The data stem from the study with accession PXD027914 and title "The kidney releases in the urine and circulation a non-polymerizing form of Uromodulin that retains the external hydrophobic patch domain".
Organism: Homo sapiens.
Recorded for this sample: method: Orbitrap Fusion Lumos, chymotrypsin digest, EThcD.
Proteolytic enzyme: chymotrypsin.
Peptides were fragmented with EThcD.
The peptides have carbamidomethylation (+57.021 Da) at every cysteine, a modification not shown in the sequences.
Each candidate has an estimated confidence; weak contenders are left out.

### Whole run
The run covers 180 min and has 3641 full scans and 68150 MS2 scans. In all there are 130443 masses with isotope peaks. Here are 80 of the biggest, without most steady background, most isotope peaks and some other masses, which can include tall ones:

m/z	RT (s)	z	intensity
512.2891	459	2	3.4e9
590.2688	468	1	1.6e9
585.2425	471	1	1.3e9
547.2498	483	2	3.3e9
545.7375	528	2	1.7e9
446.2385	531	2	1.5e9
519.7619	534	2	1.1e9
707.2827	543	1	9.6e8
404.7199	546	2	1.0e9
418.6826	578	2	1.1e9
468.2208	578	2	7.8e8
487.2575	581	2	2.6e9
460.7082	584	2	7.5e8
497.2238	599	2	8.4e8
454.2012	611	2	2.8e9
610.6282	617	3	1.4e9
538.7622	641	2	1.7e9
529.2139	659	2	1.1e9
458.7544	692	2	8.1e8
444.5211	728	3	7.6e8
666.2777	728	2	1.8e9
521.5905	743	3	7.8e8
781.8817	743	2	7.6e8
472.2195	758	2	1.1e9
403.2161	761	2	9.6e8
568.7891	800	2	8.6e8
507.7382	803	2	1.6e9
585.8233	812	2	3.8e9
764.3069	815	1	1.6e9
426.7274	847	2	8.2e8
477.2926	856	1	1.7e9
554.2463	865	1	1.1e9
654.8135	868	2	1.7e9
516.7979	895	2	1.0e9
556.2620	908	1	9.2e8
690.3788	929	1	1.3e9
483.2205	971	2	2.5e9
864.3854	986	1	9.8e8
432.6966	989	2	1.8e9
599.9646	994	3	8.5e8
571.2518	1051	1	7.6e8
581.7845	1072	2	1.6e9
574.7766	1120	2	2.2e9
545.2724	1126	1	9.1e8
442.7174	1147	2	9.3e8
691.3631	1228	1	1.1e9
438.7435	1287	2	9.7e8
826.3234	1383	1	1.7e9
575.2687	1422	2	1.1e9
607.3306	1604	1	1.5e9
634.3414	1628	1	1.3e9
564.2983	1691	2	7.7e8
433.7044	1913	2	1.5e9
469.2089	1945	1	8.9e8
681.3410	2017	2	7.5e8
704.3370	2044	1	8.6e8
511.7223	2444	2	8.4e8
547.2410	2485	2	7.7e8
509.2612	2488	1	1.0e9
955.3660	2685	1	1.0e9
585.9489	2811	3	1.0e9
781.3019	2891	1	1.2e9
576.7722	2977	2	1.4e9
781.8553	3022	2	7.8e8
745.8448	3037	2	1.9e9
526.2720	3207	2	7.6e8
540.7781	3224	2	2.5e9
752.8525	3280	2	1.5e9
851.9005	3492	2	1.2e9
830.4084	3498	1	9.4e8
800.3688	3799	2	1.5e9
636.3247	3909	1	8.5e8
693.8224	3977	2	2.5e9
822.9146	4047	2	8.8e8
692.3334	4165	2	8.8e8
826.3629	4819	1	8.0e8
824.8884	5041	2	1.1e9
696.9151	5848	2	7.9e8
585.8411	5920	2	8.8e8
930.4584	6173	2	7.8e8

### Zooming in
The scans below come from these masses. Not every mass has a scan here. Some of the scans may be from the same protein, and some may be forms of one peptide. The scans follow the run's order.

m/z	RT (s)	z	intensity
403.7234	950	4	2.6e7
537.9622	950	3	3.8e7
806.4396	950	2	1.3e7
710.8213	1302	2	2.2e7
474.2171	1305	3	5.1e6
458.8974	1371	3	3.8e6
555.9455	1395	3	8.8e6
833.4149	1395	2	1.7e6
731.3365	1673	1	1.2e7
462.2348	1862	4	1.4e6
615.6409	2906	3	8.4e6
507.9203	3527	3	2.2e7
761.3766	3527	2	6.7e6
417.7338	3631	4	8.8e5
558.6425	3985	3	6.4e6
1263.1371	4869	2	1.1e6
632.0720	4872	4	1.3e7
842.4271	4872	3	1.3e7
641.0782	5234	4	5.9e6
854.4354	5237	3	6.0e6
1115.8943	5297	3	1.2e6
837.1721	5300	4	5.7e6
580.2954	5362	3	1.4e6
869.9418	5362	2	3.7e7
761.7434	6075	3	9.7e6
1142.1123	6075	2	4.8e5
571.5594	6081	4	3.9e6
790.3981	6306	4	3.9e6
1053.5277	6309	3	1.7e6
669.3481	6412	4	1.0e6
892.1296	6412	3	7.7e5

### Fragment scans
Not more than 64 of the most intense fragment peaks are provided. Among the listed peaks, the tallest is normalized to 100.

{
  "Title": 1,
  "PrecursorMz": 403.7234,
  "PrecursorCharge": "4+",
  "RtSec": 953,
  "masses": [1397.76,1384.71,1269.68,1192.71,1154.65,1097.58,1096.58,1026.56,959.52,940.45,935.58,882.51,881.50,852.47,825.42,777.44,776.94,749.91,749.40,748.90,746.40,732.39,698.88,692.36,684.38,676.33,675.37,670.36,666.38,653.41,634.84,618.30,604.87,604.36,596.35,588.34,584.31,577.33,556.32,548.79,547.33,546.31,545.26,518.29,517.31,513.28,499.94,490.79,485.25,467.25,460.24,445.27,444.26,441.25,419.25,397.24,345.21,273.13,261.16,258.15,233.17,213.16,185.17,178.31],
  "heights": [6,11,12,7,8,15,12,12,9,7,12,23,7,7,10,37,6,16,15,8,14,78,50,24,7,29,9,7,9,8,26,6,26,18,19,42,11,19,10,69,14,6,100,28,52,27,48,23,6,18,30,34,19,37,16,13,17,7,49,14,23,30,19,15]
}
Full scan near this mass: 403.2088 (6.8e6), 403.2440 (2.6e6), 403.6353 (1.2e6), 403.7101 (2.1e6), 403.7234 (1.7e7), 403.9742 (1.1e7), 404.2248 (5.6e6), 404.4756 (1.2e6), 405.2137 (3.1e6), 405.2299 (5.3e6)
Peptide: VIDDKSGNIHATKTL, 99%
Source protein: Cadherin-11 (CDH11, P55287)
Peak annotations:
185.17 → a2
213.16 → b2
345.21 → c3
441.25 → z8(2+)
445.27 → y4-17
460.24 → c4
467.25 → y13(3+)
499.94 → c14(3+)
513.28 → z10(2+)
517.31 → z5
548.79 → c10(2+)
577.33 → z11(2+)
584.31 → c11(2+)
588.34 → c5
634.84 → c12(2+)
675.37 → c6
692.36 → z13(2+)
698.88 → c13(2+)
732.39 → c7
748.90 → z14(2+)
749.40 → c14(2+)
749.91 → c14(2+)+i
881.50 → z8
882.51 → z8+1
959.52 → c9
1026.56 → z10+1
1096.58 → c10
1097.58 → c10+i
1154.65 → z11+1
1269.68 → z12+1
1384.71 → z13+1

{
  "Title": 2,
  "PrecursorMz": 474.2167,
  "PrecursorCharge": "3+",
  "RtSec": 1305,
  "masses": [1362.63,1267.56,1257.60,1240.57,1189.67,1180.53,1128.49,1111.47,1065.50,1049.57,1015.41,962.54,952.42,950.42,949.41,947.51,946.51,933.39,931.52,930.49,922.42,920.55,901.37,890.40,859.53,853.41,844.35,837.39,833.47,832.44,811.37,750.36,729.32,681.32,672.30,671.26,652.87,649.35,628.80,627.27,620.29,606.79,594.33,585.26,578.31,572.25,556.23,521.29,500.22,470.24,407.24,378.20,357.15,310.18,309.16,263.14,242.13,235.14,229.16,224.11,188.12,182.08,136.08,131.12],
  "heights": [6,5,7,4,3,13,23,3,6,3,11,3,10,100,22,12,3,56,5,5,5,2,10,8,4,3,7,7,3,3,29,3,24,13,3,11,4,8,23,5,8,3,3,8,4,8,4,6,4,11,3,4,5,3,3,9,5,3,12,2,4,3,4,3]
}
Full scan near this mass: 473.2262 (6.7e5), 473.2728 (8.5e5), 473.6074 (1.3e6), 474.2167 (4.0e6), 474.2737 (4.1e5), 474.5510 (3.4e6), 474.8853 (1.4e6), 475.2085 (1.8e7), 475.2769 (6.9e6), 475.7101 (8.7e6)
Peptide: HSDIDSGDGNIKY, 99%
Source protein: Cadherin-11 (CDH11, P55287)
Peak annotations:
136.08 → imm(Y)
182.08 → y1
242.13 → c2
310.18 → y2
357.15 → c3
407.24 → z3
470.24 → c4
521.29 → z4
556.23 → b11(2+)
578.31 → z5
585.26 → c5
594.33 → y5
620.29 → b12(2+)
628.80 → c12(2+)
672.30 → c6
729.32 → c7
750.36 → z7
837.39 → z8
844.35 → c8
853.41 → y8
901.37 → c9
950.42 → y9-18
952.42 → z9
1015.41 → c10
1065.50 → z10
1111.47 → b11
1128.49 → c11
1180.53 → z11
1267.56 → z12

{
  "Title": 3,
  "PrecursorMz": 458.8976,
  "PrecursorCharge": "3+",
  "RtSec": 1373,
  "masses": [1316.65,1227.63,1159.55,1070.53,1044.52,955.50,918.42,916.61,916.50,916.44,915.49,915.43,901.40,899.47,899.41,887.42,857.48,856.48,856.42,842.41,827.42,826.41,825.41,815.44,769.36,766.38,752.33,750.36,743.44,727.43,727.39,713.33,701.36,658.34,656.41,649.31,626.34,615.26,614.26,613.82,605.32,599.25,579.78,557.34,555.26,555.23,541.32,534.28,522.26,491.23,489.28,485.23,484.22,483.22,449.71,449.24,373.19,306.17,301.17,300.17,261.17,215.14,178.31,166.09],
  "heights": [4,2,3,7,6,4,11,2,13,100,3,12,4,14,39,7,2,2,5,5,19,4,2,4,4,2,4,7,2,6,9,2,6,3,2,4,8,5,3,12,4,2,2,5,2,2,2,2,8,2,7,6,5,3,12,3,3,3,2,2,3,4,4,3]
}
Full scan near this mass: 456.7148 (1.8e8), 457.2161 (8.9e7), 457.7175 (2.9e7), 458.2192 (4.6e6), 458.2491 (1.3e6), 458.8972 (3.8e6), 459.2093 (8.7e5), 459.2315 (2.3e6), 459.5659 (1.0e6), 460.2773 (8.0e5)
Peptide: SIDRHTDLDRF, 99%
Source protein: Cadherin-11 (CDH11, P55287)
Peak annotations:
166.09 → y1
306.17 → z2
489.28 → c4
522.26 → z8(2+)
534.28 → z4
579.78 → z9(2+)
613.82 → c10(2+)
626.34 → c5
649.31 → z5
727.39 → c6
750.36 → z6
766.38 → y6
842.41 → c7
887.42 → z7
955.50 → c8
1044.52 → z8+1
1070.53 → c9
1159.55 → z9+1

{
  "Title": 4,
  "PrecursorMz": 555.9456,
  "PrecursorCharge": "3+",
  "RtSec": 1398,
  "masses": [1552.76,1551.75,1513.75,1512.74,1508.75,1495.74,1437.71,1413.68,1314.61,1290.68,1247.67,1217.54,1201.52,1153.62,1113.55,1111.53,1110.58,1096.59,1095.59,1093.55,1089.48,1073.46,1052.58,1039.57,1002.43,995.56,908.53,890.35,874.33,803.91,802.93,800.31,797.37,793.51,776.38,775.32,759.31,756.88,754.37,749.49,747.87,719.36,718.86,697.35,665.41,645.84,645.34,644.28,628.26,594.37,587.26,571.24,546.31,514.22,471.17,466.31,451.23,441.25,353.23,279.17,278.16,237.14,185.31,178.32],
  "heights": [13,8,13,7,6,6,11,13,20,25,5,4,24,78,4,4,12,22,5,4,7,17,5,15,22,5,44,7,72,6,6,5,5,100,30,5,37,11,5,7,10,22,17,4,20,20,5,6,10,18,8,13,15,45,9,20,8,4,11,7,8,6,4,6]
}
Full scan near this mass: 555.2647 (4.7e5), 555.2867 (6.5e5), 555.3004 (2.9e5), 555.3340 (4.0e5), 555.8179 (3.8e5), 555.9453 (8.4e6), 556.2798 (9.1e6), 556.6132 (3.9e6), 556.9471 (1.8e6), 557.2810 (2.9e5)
Peptide: HVVIQAKDMGGHM[Oxidation]GGL, 99%
Source protein: Cadherin-11 (CDH11, P55287)
Peak annotations:
237.14 → b2
353.23 → c3
466.31 → c4
514.22 → z5
571.24 → z6
587.26 → y6
594.37 → c5
628.26 → z7
644.28 → y7
645.84 → c12(2+)
665.41 → c6
719.36 → c13(2+)
747.87 → c14(2+)
756.88 → z15(2+)
759.31 → z8
775.32 → y8
776.38 → c15(2+)
793.51 → c7
874.33 → z9
890.35 → y9
908.53 → c8
1002.43 → z10
1039.57 → c9
1073.46 → z11
1089.48 → y11
1095.59 → c10-1
1096.59 → c10
1153.62 → c11
1201.52 → z12
1217.54 → y12
1290.68 → c12
1314.61 → z13
1413.68 → z14
1437.71 → c13
1512.74 → z15
1513.75 → z15+1
1551.75 → c15
1552.76 → c15+i

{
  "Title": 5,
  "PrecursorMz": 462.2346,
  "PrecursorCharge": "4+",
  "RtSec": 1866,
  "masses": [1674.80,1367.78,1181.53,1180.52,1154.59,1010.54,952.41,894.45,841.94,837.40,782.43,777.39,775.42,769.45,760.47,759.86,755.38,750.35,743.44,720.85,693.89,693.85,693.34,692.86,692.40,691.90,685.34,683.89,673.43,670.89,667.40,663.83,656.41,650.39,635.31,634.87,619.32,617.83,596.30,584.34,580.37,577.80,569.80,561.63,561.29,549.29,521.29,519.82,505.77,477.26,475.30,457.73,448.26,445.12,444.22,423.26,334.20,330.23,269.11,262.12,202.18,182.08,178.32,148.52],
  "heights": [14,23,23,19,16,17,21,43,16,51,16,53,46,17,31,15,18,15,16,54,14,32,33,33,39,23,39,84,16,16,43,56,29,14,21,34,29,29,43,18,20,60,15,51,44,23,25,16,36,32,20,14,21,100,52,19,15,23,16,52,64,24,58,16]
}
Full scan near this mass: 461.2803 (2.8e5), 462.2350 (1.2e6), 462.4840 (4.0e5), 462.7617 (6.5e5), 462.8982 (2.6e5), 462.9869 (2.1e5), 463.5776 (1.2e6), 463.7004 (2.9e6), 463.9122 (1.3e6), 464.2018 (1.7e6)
Compared with scan 2, the neutral mass is about 425.28 Da heavier. Shared peaks include scan 2's y1, z4, z7, z9 and z11. Shifted by that mass: that scan's c2 to 667.40 (c6 here), c3 to 782.43 (c7 here), c5 to 1010.54 (c9 here), c7 to 1154.59 (c11 here).
Peptide: VGRLHSDIDSGDGNIKY, 99%
Source protein: Cadherin-11 (CDH11, P55287)
Peak annotations:
182.08 → y1
330.23 → c3
334.20 → c6(2+)
423.26 → y3
448.26 → c8(2+)
457.73 → precursor-18(4+)
505.77 → c9(2+)
521.29 → z4
549.29 → c10(2+)
561.29 → c16(3+)
561.63 → c16(3+)+i
577.80 → c11(2+)
580.37 → c5
635.31 → c12(2+)
663.83 → c13(2+)
667.40 → c6
693.34 → z6
720.85 → c14(2+)
750.35 → z7
777.39 → c15(2+)
782.43 → c7
952.41 → z9
1010.54 → c9
1154.59 → c11
1180.52 → z11
1181.53 → z11+1
1674.80 → z15+1

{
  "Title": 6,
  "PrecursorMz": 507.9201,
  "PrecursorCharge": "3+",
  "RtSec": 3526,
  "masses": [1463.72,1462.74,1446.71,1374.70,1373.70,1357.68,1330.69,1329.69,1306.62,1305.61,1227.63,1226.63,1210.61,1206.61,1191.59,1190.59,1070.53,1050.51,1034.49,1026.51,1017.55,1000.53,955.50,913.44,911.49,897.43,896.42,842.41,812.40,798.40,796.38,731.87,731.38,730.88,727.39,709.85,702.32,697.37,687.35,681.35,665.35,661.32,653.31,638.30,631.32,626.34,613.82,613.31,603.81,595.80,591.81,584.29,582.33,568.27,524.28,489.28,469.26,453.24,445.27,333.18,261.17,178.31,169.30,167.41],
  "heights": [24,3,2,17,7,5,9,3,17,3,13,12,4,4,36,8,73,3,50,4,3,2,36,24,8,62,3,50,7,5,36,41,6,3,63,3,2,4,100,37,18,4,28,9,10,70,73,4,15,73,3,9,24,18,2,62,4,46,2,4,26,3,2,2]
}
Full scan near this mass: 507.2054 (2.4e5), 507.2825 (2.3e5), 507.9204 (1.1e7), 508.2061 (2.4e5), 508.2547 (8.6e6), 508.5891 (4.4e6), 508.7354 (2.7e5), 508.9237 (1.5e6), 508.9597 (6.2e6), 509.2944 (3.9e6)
Compared with scan 3, the neutral mass is about 147.07 Da heavier. Recurring here: scan 3's c4, c5, c6, c7, c8, c9 and c10(2+). Shifted by that mass: scan 3's y6 to 913.44 (y7 here), z2 to 453.24 (z3 here), z4 to 681.35 (z5 here), z5 to 796.38 (z6 here), z6 to 897.43 (z7 here).
Peptide: SIDRHTDLDRFF, 99%
Source protein: Cadherin-11 (CDH11, P55287)
Peak annotations:
333.18 → c3
453.24 → z3
469.26 → y3
489.28 → c4
568.27 → z4
584.29 → y4
595.80 → z9(2+)
603.81 → y9(2+)
613.82 → c10(2+)
626.34 → c5
653.31 → z10(2+)
661.32 → y10(2+)
681.35 → z5
687.35 → c11(2+)
697.37 → y5
709.85 → z11(2+)
727.39 → c6
796.38 → z6
812.40 → y6
842.41 → c7
896.42 → y7-17
897.43 → z7
913.44 → y7
955.50 → c8
1034.49 → z8
1050.51 → y8
1070.53 → c9
1190.59 → z9
1191.59 → b10-18
1206.61 → y9
1226.63 → c10
1227.63 → c10+i
1305.61 → z10
1306.62 → z10+1
1373.70 → c11

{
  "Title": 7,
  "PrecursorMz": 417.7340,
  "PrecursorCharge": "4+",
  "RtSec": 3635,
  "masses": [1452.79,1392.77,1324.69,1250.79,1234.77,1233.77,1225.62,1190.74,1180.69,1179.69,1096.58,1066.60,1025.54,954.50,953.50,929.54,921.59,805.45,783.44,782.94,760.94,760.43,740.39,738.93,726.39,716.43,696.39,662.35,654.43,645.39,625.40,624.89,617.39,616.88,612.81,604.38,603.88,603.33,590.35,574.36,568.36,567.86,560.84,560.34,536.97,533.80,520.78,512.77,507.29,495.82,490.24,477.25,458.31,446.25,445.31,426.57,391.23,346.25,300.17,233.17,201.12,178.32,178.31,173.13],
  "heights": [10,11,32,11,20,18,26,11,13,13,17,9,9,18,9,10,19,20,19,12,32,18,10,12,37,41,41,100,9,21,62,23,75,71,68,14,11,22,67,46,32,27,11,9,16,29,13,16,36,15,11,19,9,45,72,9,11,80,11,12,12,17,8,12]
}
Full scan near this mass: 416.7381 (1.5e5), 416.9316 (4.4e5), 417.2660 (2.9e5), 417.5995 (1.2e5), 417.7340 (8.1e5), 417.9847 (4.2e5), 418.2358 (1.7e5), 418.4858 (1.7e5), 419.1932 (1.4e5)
Peptide: SLKVEAANVHIDPKF, 99%
Source protein: Cadherin-11 (CDH11, P55287)
Peak annotations:
173.13 → a2
201.12 → b2
346.25 → c3
391.23 → y3
426.57 → b12(3+)
445.31 → c4
477.25 → z8(2+)
490.24 → z4
507.29 → c14(3+)
512.77 → z9(2+)
520.78 → y9(2+)
533.80 → c10(2+)
574.36 → c5
590.35 → c11(2+)
603.33 → z5
612.81 → z11(2+)
645.39 → c6
662.35 → z12(2+)
696.39 → c13(2+)
716.43 → c7
726.39 → z13(2+)
740.39 → z6
760.43 → c14(2+)
760.94 → c14(2+)+i
782.94 → z14(2+)
783.44 → z14(2+)+i
929.54 → c9
953.50 → z8
954.50 → z8+1
1025.54 → z9+1
1066.60 → c10
1096.58 → z10+1
1179.69 → c11
1180.69 → c11+i
1225.62 → z11+1
1324.69 → z12+1
1452.79 → z13+1

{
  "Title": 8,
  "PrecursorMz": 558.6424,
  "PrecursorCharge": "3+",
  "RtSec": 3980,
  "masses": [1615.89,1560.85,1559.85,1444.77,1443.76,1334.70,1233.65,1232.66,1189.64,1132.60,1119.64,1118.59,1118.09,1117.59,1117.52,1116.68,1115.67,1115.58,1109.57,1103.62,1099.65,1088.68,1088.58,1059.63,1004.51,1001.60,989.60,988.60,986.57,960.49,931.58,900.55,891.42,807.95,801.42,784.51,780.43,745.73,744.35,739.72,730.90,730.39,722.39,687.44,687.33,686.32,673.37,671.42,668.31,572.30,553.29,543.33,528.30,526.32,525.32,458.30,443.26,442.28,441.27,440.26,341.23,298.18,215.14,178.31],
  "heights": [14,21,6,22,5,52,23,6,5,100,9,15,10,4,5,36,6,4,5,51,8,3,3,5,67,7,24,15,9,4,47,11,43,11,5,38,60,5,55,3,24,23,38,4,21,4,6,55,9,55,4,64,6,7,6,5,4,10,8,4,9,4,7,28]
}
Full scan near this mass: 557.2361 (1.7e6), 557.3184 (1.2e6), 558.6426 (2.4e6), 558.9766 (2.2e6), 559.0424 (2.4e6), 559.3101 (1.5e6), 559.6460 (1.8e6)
Peptide: TINPEDGFIKTTKPL, 99%
Source protein: Cadherin-11 (CDH11, P55287)
Peak annotations:
215.14 → b2
341.23 → z3
441.27 → y4-17
442.28 → z4
443.26 → c4
458.30 → y4
543.33 → z5
572.30 → c5
671.42 → z6
673.37 → y12(2+)
686.32 → c6-1
687.33 → c6
687.44 → y6
722.39 → z13(2+)
730.39 → y13(2+)
730.90 → y13(2+)+i
744.35 → c7
780.43 → c14(2+)
784.51 → z7
891.42 → c8
931.58 → z8
988.60 → z9
989.60 → z9+1
1004.51 → c9
1103.62 → z10
1115.58 → b10
1119.64 → y10
1132.60 → c10
1232.66 → z11
1233.65 → c11
1334.70 → c12
1443.76 → z13
1444.77 → z13+1
1559.85 → c14

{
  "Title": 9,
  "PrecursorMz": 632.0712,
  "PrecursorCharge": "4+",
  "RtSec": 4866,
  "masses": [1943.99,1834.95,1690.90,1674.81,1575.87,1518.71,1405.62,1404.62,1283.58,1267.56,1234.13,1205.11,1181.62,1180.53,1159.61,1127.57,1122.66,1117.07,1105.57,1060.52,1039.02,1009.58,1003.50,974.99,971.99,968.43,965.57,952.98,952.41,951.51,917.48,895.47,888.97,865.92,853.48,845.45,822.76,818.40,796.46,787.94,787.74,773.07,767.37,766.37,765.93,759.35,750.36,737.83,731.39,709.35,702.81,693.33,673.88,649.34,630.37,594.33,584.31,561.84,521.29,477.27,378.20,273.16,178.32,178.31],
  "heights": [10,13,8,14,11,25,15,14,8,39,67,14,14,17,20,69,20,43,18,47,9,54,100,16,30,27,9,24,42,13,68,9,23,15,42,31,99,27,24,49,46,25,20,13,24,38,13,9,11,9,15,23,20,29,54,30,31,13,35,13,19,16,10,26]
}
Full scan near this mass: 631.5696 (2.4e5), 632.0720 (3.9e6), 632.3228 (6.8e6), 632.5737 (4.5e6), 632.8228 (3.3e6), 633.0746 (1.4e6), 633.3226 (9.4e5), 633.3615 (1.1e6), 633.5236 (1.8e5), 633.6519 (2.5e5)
Relative to scan 5, this peptide measures about 679.35 Da heavier. Shared peaks include that scan's z4, z6, z7, z9 and z11. Moved by the same mass, divided by the ion's charge: that scan's c3 to 1009.58 (c10 here), c6(2+) to 673.88 (c13(2+) here), c8(2+) to 787.94 (c15(2+) here), c9(2+) to 845.45 (c16(2+) here), c10(2+) to 888.97 (c17(2+) here).
Peptide: TGPDPVLVGRLHSDIDSGDGNIKY, 99%
Source protein: Cadherin-11 (CDH11, P55287)
Peak annotations:
273.16 → c3
521.29 → z4
561.84 → c11(2+)
584.31 → c6
594.33 → y5
630.37 → c12(2+)
673.88 → c13(2+)
693.33 → z6
702.81 → z13(2+)
709.35 → y6
731.39 → c14(2+)
750.36 → z7
759.35 → z14(2+)
766.37 → y7
767.37 → y14(2+)
787.74 → c23(3+)
787.94 → c15(2+)
796.46 → c8
845.45 → c16(2+)
853.48 → c9
865.92 → z16(2+)
888.97 → c17(2+)
917.48 → c18(2+)
952.41 → z9
968.43 → y9
971.99 → z18(2+)
974.99 → c19(2+)
1003.50 → c20(2+)
1009.58 → c10
1060.52 → c21(2+)
1117.07 → c22(2+)
1122.66 → c11
1127.57 → z21(2+)
1180.53 → z11
1267.56 → z12
1283.58 → y12
1404.62 → z13
1405.62 → z13+1
1518.71 → z14+1
1674.81 → z15+1
1943.99 → z18+1

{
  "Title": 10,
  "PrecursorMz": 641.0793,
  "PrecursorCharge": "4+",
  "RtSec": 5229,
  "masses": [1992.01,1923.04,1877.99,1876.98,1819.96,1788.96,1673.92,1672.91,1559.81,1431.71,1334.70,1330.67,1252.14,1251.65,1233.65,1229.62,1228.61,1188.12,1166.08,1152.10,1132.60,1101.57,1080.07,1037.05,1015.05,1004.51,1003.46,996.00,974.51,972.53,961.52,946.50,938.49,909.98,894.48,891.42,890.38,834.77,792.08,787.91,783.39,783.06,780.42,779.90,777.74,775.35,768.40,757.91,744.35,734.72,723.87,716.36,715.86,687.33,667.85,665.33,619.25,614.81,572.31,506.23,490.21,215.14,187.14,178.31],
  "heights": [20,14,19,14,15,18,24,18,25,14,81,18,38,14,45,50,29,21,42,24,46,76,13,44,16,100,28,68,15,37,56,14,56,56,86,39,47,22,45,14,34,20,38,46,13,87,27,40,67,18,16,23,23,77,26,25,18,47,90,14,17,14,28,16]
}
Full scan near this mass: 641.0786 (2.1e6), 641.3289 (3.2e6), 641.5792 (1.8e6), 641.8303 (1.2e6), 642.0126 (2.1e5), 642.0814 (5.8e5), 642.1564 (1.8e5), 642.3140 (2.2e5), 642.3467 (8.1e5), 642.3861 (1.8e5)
Relative to scan 8, the neutral mass is about 887.38 Da heavier. Shared peaks include that scan's c5, c6, c7, c8, c9, c10, c11 and c12. Moved by the same mass, divided by the ion's charge: that scan's z3 to 1228.61 (z10 here), z13(2+) to 1166.08 (z20(2+) here).
Peptide: TINPEDGFIKTTKPLDREETAW, 99%
Source protein: Cadherin-11 (CDH11, P55287)
Peak annotations:
187.14 → a2
215.14 → b2
490.21 → z4
506.23 → y4
572.31 → c5
614.81 → z10(2+)
619.25 → z5
665.33 → z11(2+)
667.85 → c12(2+)
687.33 → c6
715.86 → z12(2+)
716.36 → z12(2+)+i
723.87 → y12(2+)
734.72 → c19(3+)
744.35 → c7
768.40 → c20(3+)
775.35 → z6
779.90 → z13(2+)
783.06 → y20(3+)
783.39 → y20(3+)+i
787.91 → y13(2+)
792.08 → c21(3+)
890.38 → z7
891.42 → c8
894.48 → c16(2+)
909.98 → z15(2+)
938.49 → z16(2+)
946.50 → y16(2+)
972.53 → c17(2+)
996.00 → z17(2+)
1003.46 → z8
1004.51 → c9
1037.05 → c18(2+)
1101.57 → c19(2+)
1132.60 → c10
1152.10 → c20(2+)
1166.08 → z20(2+)
1228.61 → z10
1229.62 → z10+1
1233.65 → c11
1330.67 → z11+1
1334.70 → c12
1431.71 → z12+1
1559.81 → z13+1
1819.96 → z15+1
1876.98 → z16+1
1877.99 → z16+1+i
1992.01 → z17+1

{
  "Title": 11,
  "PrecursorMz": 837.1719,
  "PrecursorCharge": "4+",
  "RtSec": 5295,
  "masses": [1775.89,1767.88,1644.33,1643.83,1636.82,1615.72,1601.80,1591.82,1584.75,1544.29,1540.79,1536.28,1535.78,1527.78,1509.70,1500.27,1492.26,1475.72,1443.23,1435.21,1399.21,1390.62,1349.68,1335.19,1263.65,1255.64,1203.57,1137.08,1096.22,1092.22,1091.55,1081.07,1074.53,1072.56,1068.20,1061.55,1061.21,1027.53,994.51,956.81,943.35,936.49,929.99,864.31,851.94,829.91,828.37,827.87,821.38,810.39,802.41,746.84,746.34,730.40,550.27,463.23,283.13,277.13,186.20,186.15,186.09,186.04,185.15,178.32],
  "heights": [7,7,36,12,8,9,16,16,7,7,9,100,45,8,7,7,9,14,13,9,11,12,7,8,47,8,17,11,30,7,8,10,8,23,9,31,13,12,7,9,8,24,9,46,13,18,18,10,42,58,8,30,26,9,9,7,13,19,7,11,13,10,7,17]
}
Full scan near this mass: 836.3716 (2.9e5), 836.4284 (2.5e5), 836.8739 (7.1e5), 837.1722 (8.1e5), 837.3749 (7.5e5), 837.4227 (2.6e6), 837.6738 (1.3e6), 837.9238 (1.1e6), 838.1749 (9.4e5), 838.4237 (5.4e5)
Peptide: QMSVSEAAVPGEEVGRVKAKDPDIGENGLVTY, 99%
Source protein: Cadherin-11 (CDH11, P55287)
Peak annotations:
277.13 → c2
283.13 → y2
463.23 → c4
550.27 → c5
802.41 → z15(2+)
821.38 → c8
851.94 → z16(2+)
929.99 → z17(2+)
936.49 → c18(2+)
956.81 → c28(3+)
994.51 → c29(3+)
1061.21 → c31(3+)
1061.55 → c31(3+)+i
1072.56 → z20(2+)
1074.53 → c11
1137.08 → z21(2+)
1203.57 → c12
1263.65 → z24(2+)
1399.21 → z27(2+)
1475.72 → z14
1492.26 → z29(2+)
1500.27 → y29(2+)
1535.78 → z30(2+)
1536.28 → z30(2+)+i
1540.79 → c30(2+)

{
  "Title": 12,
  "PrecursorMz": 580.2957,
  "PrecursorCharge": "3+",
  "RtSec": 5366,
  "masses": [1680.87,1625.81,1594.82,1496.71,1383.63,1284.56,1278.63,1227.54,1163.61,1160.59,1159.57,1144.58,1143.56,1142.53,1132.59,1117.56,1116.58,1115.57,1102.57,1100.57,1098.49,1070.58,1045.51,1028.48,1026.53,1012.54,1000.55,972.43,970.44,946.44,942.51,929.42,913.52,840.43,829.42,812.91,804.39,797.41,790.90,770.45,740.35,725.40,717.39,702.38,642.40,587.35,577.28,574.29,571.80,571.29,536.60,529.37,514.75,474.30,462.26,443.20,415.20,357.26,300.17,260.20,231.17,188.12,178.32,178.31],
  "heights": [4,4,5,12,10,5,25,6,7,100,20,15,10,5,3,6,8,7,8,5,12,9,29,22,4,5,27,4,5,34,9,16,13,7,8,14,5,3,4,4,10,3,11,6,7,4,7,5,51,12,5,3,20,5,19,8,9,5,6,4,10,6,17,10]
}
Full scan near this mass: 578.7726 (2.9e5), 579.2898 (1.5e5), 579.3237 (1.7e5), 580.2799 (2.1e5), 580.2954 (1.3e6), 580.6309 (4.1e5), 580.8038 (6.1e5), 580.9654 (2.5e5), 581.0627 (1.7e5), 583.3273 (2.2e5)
Peptide: EITTDYETQEGVIKL, 99%
Source protein: Cadherin-11 (CDH11, P55287)
Peak annotations:
260.20 → y2
357.26 → z3
462.26 → c4
529.37 → y5
574.29 → precursor-18(3+)
577.28 → c5
642.40 → z6
740.35 → c6
770.45 → z7
797.41 → z14(2+)
804.39 → b14(2+)
812.91 → c14(2+)
970.44 → c8
1000.55 → z9
1098.49 → c9
1163.61 → z10
1227.54 → c10
1278.63 → z11
1284.56 → c11
1383.63 → c12
1496.71 → c13
1594.82 → z14+1

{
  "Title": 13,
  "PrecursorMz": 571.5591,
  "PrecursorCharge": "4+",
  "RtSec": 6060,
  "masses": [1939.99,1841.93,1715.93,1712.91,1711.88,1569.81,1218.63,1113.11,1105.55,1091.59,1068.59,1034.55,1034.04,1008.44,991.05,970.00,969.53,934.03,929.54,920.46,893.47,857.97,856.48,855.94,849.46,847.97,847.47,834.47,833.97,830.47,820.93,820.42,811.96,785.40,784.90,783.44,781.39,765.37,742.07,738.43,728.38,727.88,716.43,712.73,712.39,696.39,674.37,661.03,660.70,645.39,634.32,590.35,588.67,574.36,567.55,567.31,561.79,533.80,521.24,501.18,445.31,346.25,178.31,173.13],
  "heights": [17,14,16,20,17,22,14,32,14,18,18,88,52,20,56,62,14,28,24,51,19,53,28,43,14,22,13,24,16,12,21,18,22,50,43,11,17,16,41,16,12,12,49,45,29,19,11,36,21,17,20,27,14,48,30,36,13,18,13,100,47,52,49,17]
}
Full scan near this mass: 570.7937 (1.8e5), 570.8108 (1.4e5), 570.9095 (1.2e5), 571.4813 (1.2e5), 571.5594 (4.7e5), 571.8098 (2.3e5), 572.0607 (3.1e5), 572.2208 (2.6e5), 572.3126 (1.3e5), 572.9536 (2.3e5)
Relative to scan 7, this peptide measures about 615.30 Da heavier. Shared peaks include scan 7's c4, c5, c6, c7, c9, c10(2+), c11(2+) and c13(2+). Shifted by that mass, divided by the ion's charge: that scan's c14(3+) to 712.39 (c20(3+) here), z4 to 1105.55 (z10 here), z5 to 1218.63 (z11 here), z8(2+) to 784.90 (z14(2+) here), z9(2+) to 820.42 (z15(2+) here).
Peptide: SLKVEAANVHIDPKFISNGPF, 99%
Source protein: Cadherin-11 (CDH11, P55287)
Peak annotations:
173.13 → a2
346.25 → c3
445.31 → c4
521.24 → y5
533.80 → c10(2+)
567.31 → precursor-17(4+)
567.55 → precursor-17(4+)+i
574.36 → c5
590.35 → c11(2+)
634.32 → y6
645.39 → c6
661.03 → c18(3+)
674.37 → b19(3+)
696.39 → c13(2+)
712.39 → c20(3+)
712.73 → c20(3+)+i
716.43 → c7
727.88 → z13(2+)
728.38 → z13(2+)+i
765.37 → z7
781.39 → y7
784.90 → z14(2+)
785.40 → z14(2+)+i
820.42 → z15(2+)
820.93 → z15(2+)+i
830.47 → c8
833.97 → c15(2+)
834.47 → c15(2+)+i
855.94 → z16(2+)
893.47 → z8
920.46 → z17(2+)
929.54 → c9
934.03 → c17(2+)
970.00 → z18(2+)
991.05 → c18(2+)
1034.04 → z19(2+)
1034.55 → z19(2+)+i
1105.55 → z10
1218.63 → z11
1569.81 → z14+1
1711.88 → z16+1
1939.99 → z18+1

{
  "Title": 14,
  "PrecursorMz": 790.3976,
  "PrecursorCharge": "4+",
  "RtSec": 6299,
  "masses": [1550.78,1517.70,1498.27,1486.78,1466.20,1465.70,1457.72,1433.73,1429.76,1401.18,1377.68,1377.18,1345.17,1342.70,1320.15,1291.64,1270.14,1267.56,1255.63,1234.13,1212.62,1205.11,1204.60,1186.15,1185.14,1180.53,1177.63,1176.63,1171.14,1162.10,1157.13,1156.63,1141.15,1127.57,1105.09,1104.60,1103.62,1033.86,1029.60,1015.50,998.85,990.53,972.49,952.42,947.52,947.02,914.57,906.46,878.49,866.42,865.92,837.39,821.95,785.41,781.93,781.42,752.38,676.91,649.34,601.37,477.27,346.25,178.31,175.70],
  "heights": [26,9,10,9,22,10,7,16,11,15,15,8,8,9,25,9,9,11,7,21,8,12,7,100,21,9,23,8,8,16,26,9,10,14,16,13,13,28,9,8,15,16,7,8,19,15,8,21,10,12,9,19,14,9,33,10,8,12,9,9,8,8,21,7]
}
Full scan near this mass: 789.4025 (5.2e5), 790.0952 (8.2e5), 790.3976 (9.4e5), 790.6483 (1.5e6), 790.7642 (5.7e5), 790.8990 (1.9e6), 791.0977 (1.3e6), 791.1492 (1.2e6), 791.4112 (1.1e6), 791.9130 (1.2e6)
Compared with scan 9, the neutral mass is about 633.31 Da heavier. Shared peaks include that scan's z9, z11, z12, z16(2+) and z21(2+). Moved by the same mass, divided by the ion's charge: that scan's c3 to 906.46 (c8 here), c8 to 1429.76 (c13 here), c9 to 1486.78 (c14 here), c11(2+) to 878.49 (c16(2+) here), c12(2+) to 947.02 (c17(2+) here).
Peptide: VIEEYTGPDPVLVGRLHSDIDSGDGNIKY, 99%
Source protein: Cadherin-11 (CDH11, P55287)
Peak annotations:
752.38 → c6
821.95 → c15(2+)
837.39 → z8
865.92 → z16(2+)
866.42 → z16(2+)+i
878.49 → c16(2+)
906.46 → c8
947.02 → c17(2+)
947.52 → c17(2+)+i
952.42 → z9
990.53 → c18(2+)
998.85 → c28(3+)
1127.57 → z21(2+)
1162.10 → c21(2+)
1180.53 → z11
1204.60 → z23(2+)
1205.11 → z23(2+)+i
1212.62 → y23(2+)
1234.13 → c23(2+)
1267.56 → z12
1291.64 → c24(2+)
1320.15 → c25(2+)
1377.18 → c26(2+)
1377.68 → c26(2+)+i
1401.18 → z26(2+)
1429.76 → c13
1433.73 → c27(2+)
1465.70 → z27(2+)
1466.20 → z27(2+)+i
1486.78 → c14
1517.70 → z14

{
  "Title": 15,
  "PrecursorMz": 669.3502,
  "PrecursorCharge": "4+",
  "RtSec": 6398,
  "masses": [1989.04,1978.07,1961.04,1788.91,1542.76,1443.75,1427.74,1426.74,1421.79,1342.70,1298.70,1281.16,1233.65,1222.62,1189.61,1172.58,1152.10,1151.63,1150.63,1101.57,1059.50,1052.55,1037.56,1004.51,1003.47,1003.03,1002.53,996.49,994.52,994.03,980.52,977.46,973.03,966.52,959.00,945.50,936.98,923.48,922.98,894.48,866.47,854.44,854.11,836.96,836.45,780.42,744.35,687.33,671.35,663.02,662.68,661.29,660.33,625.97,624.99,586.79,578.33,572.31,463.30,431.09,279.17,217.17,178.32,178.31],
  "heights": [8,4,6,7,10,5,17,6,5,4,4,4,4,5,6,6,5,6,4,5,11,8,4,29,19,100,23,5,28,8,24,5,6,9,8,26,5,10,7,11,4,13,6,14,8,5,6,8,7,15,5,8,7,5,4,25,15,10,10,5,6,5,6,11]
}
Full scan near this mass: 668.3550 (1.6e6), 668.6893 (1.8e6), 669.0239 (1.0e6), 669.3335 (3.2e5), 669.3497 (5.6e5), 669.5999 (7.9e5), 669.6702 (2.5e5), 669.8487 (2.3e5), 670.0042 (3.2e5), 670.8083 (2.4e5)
Relative to scan 10, this peptide measures about 113.08 Da heavier. The peaks in common include scan 10's c5, c6, c7, c9, c11, c16(2+), c19(2+) and c20(2+). Moved by the same mass, divided by the ion's charge: scan 10's y16(2+) to 1003.03 (y17(2+) here), z7 to 1003.47 (z8 here), z10(2+) to 671.35 (z11(2+) here), z13(2+) to 836.45 (z14(2+) here), z15(2+) to 966.52 (z16(2+) here).
Peptide: TINPEDGFIKTTKPLDREETAWL, 98%
Source protein: Cadherin-11 (CDH11, P55287)
Peak annotations:
572.31 → c5
671.35 → z11(2+)
687.33 → c6
744.35 → c7
780.42 → c14(2+)
836.45 → z14(2+)
836.96 → c15(2+)
854.11 → c22(3+)
854.44 → c22(3+)+i
894.48 → c16(2+)
966.52 → z16(2+)
994.03 → y17-18(2+)
994.52 → y17-17(2+)
1003.03 → y17(2+)
1003.47 → z8
1004.51 → c9
1052.55 → z18(2+)
1101.57 → c19(2+)
1152.10 → c20(2+)
1222.62 → z21(2+)
1233.65 → c11
1342.70 → z11+1
1443.75 → z12+1

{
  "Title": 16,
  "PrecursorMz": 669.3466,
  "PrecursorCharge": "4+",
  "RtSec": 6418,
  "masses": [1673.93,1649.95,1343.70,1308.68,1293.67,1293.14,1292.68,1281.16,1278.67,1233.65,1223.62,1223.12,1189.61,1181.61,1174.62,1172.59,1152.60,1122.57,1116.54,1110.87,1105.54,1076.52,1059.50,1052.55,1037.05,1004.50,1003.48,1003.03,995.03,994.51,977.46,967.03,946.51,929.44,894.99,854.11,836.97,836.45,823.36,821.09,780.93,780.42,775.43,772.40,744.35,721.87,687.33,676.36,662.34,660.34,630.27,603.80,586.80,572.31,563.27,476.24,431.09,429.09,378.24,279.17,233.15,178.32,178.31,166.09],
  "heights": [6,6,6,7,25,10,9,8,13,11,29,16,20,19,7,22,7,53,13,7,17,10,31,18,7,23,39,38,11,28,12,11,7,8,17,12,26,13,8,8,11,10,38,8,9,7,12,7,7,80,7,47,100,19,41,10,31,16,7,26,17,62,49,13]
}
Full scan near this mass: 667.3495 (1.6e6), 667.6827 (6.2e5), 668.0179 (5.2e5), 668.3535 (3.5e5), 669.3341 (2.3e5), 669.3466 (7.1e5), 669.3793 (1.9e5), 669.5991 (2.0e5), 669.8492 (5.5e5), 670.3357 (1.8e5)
The same precursor as scan 15 and at about the same time. Recurring here: that scan's c11, c14(2+), c15(2+), c22(3+), y17(2+), z8, z14(2+) and z18(2+).
Peptide: TINPEDGFIKTTKPLDREETAWL, 90%
Source protein: Cadherin-11 (CDH11, P55287)
Peak annotations:
572.31 → c5
687.33 → c6
721.87 → z12(2+)
744.35 → c7
772.40 → z13(2+)
780.42 → c14(2+)
780.93 → c14(2+)+i
836.45 → z14(2+)
836.97 → c15(2+)
854.11 → c22(3+)
995.03 → z17(2+)
1003.03 → y17(2+)
1003.48 → z8
1004.50 → c9
1037.05 → c18(2+)
1052.55 → z18(2+)
1116.54 → z9
1233.65 → c11

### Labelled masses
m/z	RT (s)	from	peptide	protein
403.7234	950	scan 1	VIDDKSGNIHATKTL	CDH11
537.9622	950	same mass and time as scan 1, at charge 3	VIDDKSGNIHATKTL	CDH11
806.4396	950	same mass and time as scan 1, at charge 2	VIDDKSGNIHATKTL	CDH11
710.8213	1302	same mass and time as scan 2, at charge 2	HSDIDSGDGNIKY	CDH11
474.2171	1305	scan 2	HSDIDSGDGNIKY	CDH11
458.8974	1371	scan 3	SIDRHTDLDRF	CDH11
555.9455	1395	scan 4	HVVIQAKDMGGHM[Oxidation]GGL	CDH11
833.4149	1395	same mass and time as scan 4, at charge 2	HVVIQAKDMGGHM[Oxidation]GGL	CDH11
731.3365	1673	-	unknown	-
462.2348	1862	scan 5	VGRLHSDIDSGDGNIKY	CDH11
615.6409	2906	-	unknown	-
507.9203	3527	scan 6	SIDRHTDLDRFF	CDH11
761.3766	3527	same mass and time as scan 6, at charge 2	SIDRHTDLDRFF	CDH11
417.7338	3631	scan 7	SLKVEAANVHIDPKF	CDH11
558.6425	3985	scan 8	TINPEDGFIKTTKPL	CDH11
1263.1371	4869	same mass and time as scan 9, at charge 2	TGPDPVLVGRLHSDIDSGDGNIKY	CDH11
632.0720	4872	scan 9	TGPDPVLVGRLHSDIDSGDGNIKY	CDH11
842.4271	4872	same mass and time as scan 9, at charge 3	TGPDPVLVGRLHSDIDSGDGNIKY	CDH11
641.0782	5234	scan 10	TINPEDGFIKTTKPLDREETAW	CDH11
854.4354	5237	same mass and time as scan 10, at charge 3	TINPEDGFIKTTKPLDREETAW	CDH11
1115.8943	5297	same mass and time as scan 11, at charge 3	QMSVSEAAVPGEEVGRVKAKDPDIGENGLVTY	CDH11
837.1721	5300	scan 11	QMSVSEAAVPGEEVGRVKAKDPDIGENGLVTY	CDH11
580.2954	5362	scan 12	EITTDYETQEGVIKL	CDH11
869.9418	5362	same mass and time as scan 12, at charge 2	EITTDYETQEGVIKL	CDH11
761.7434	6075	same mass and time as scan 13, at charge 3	SLKVEAANVHIDPKFISNGPF	CDH11
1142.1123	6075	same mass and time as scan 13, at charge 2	SLKVEAANVHIDPKFISNGPF	CDH11
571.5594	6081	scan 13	SLKVEAANVHIDPKFISNGPF	CDH11
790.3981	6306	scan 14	VIEEYTGPDPVLVGRLHSDIDSGDGNIKY	CDH11
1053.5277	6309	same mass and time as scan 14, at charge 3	VIEEYTGPDPVLVGRLHSDIDSGDGNIKY	CDH11
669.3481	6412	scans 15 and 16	TINPEDGFIKTTKPLDREETAWL	CDH11
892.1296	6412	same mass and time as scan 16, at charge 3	TINPEDGFIKTTKPLDREETAWL	CDH11

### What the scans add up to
- Scans 1, 2, 3, 4, 5, 6, 7, 8, 9, 10, 11, 12, 13, 14, 15 and 16: 15 peptides of Cadherin-11 (CDH11, P55287). These scans cover residues 62-90, 102-116, 233-248, 274-305, 317-331, 344-364 and 420-454 of its 796 residues.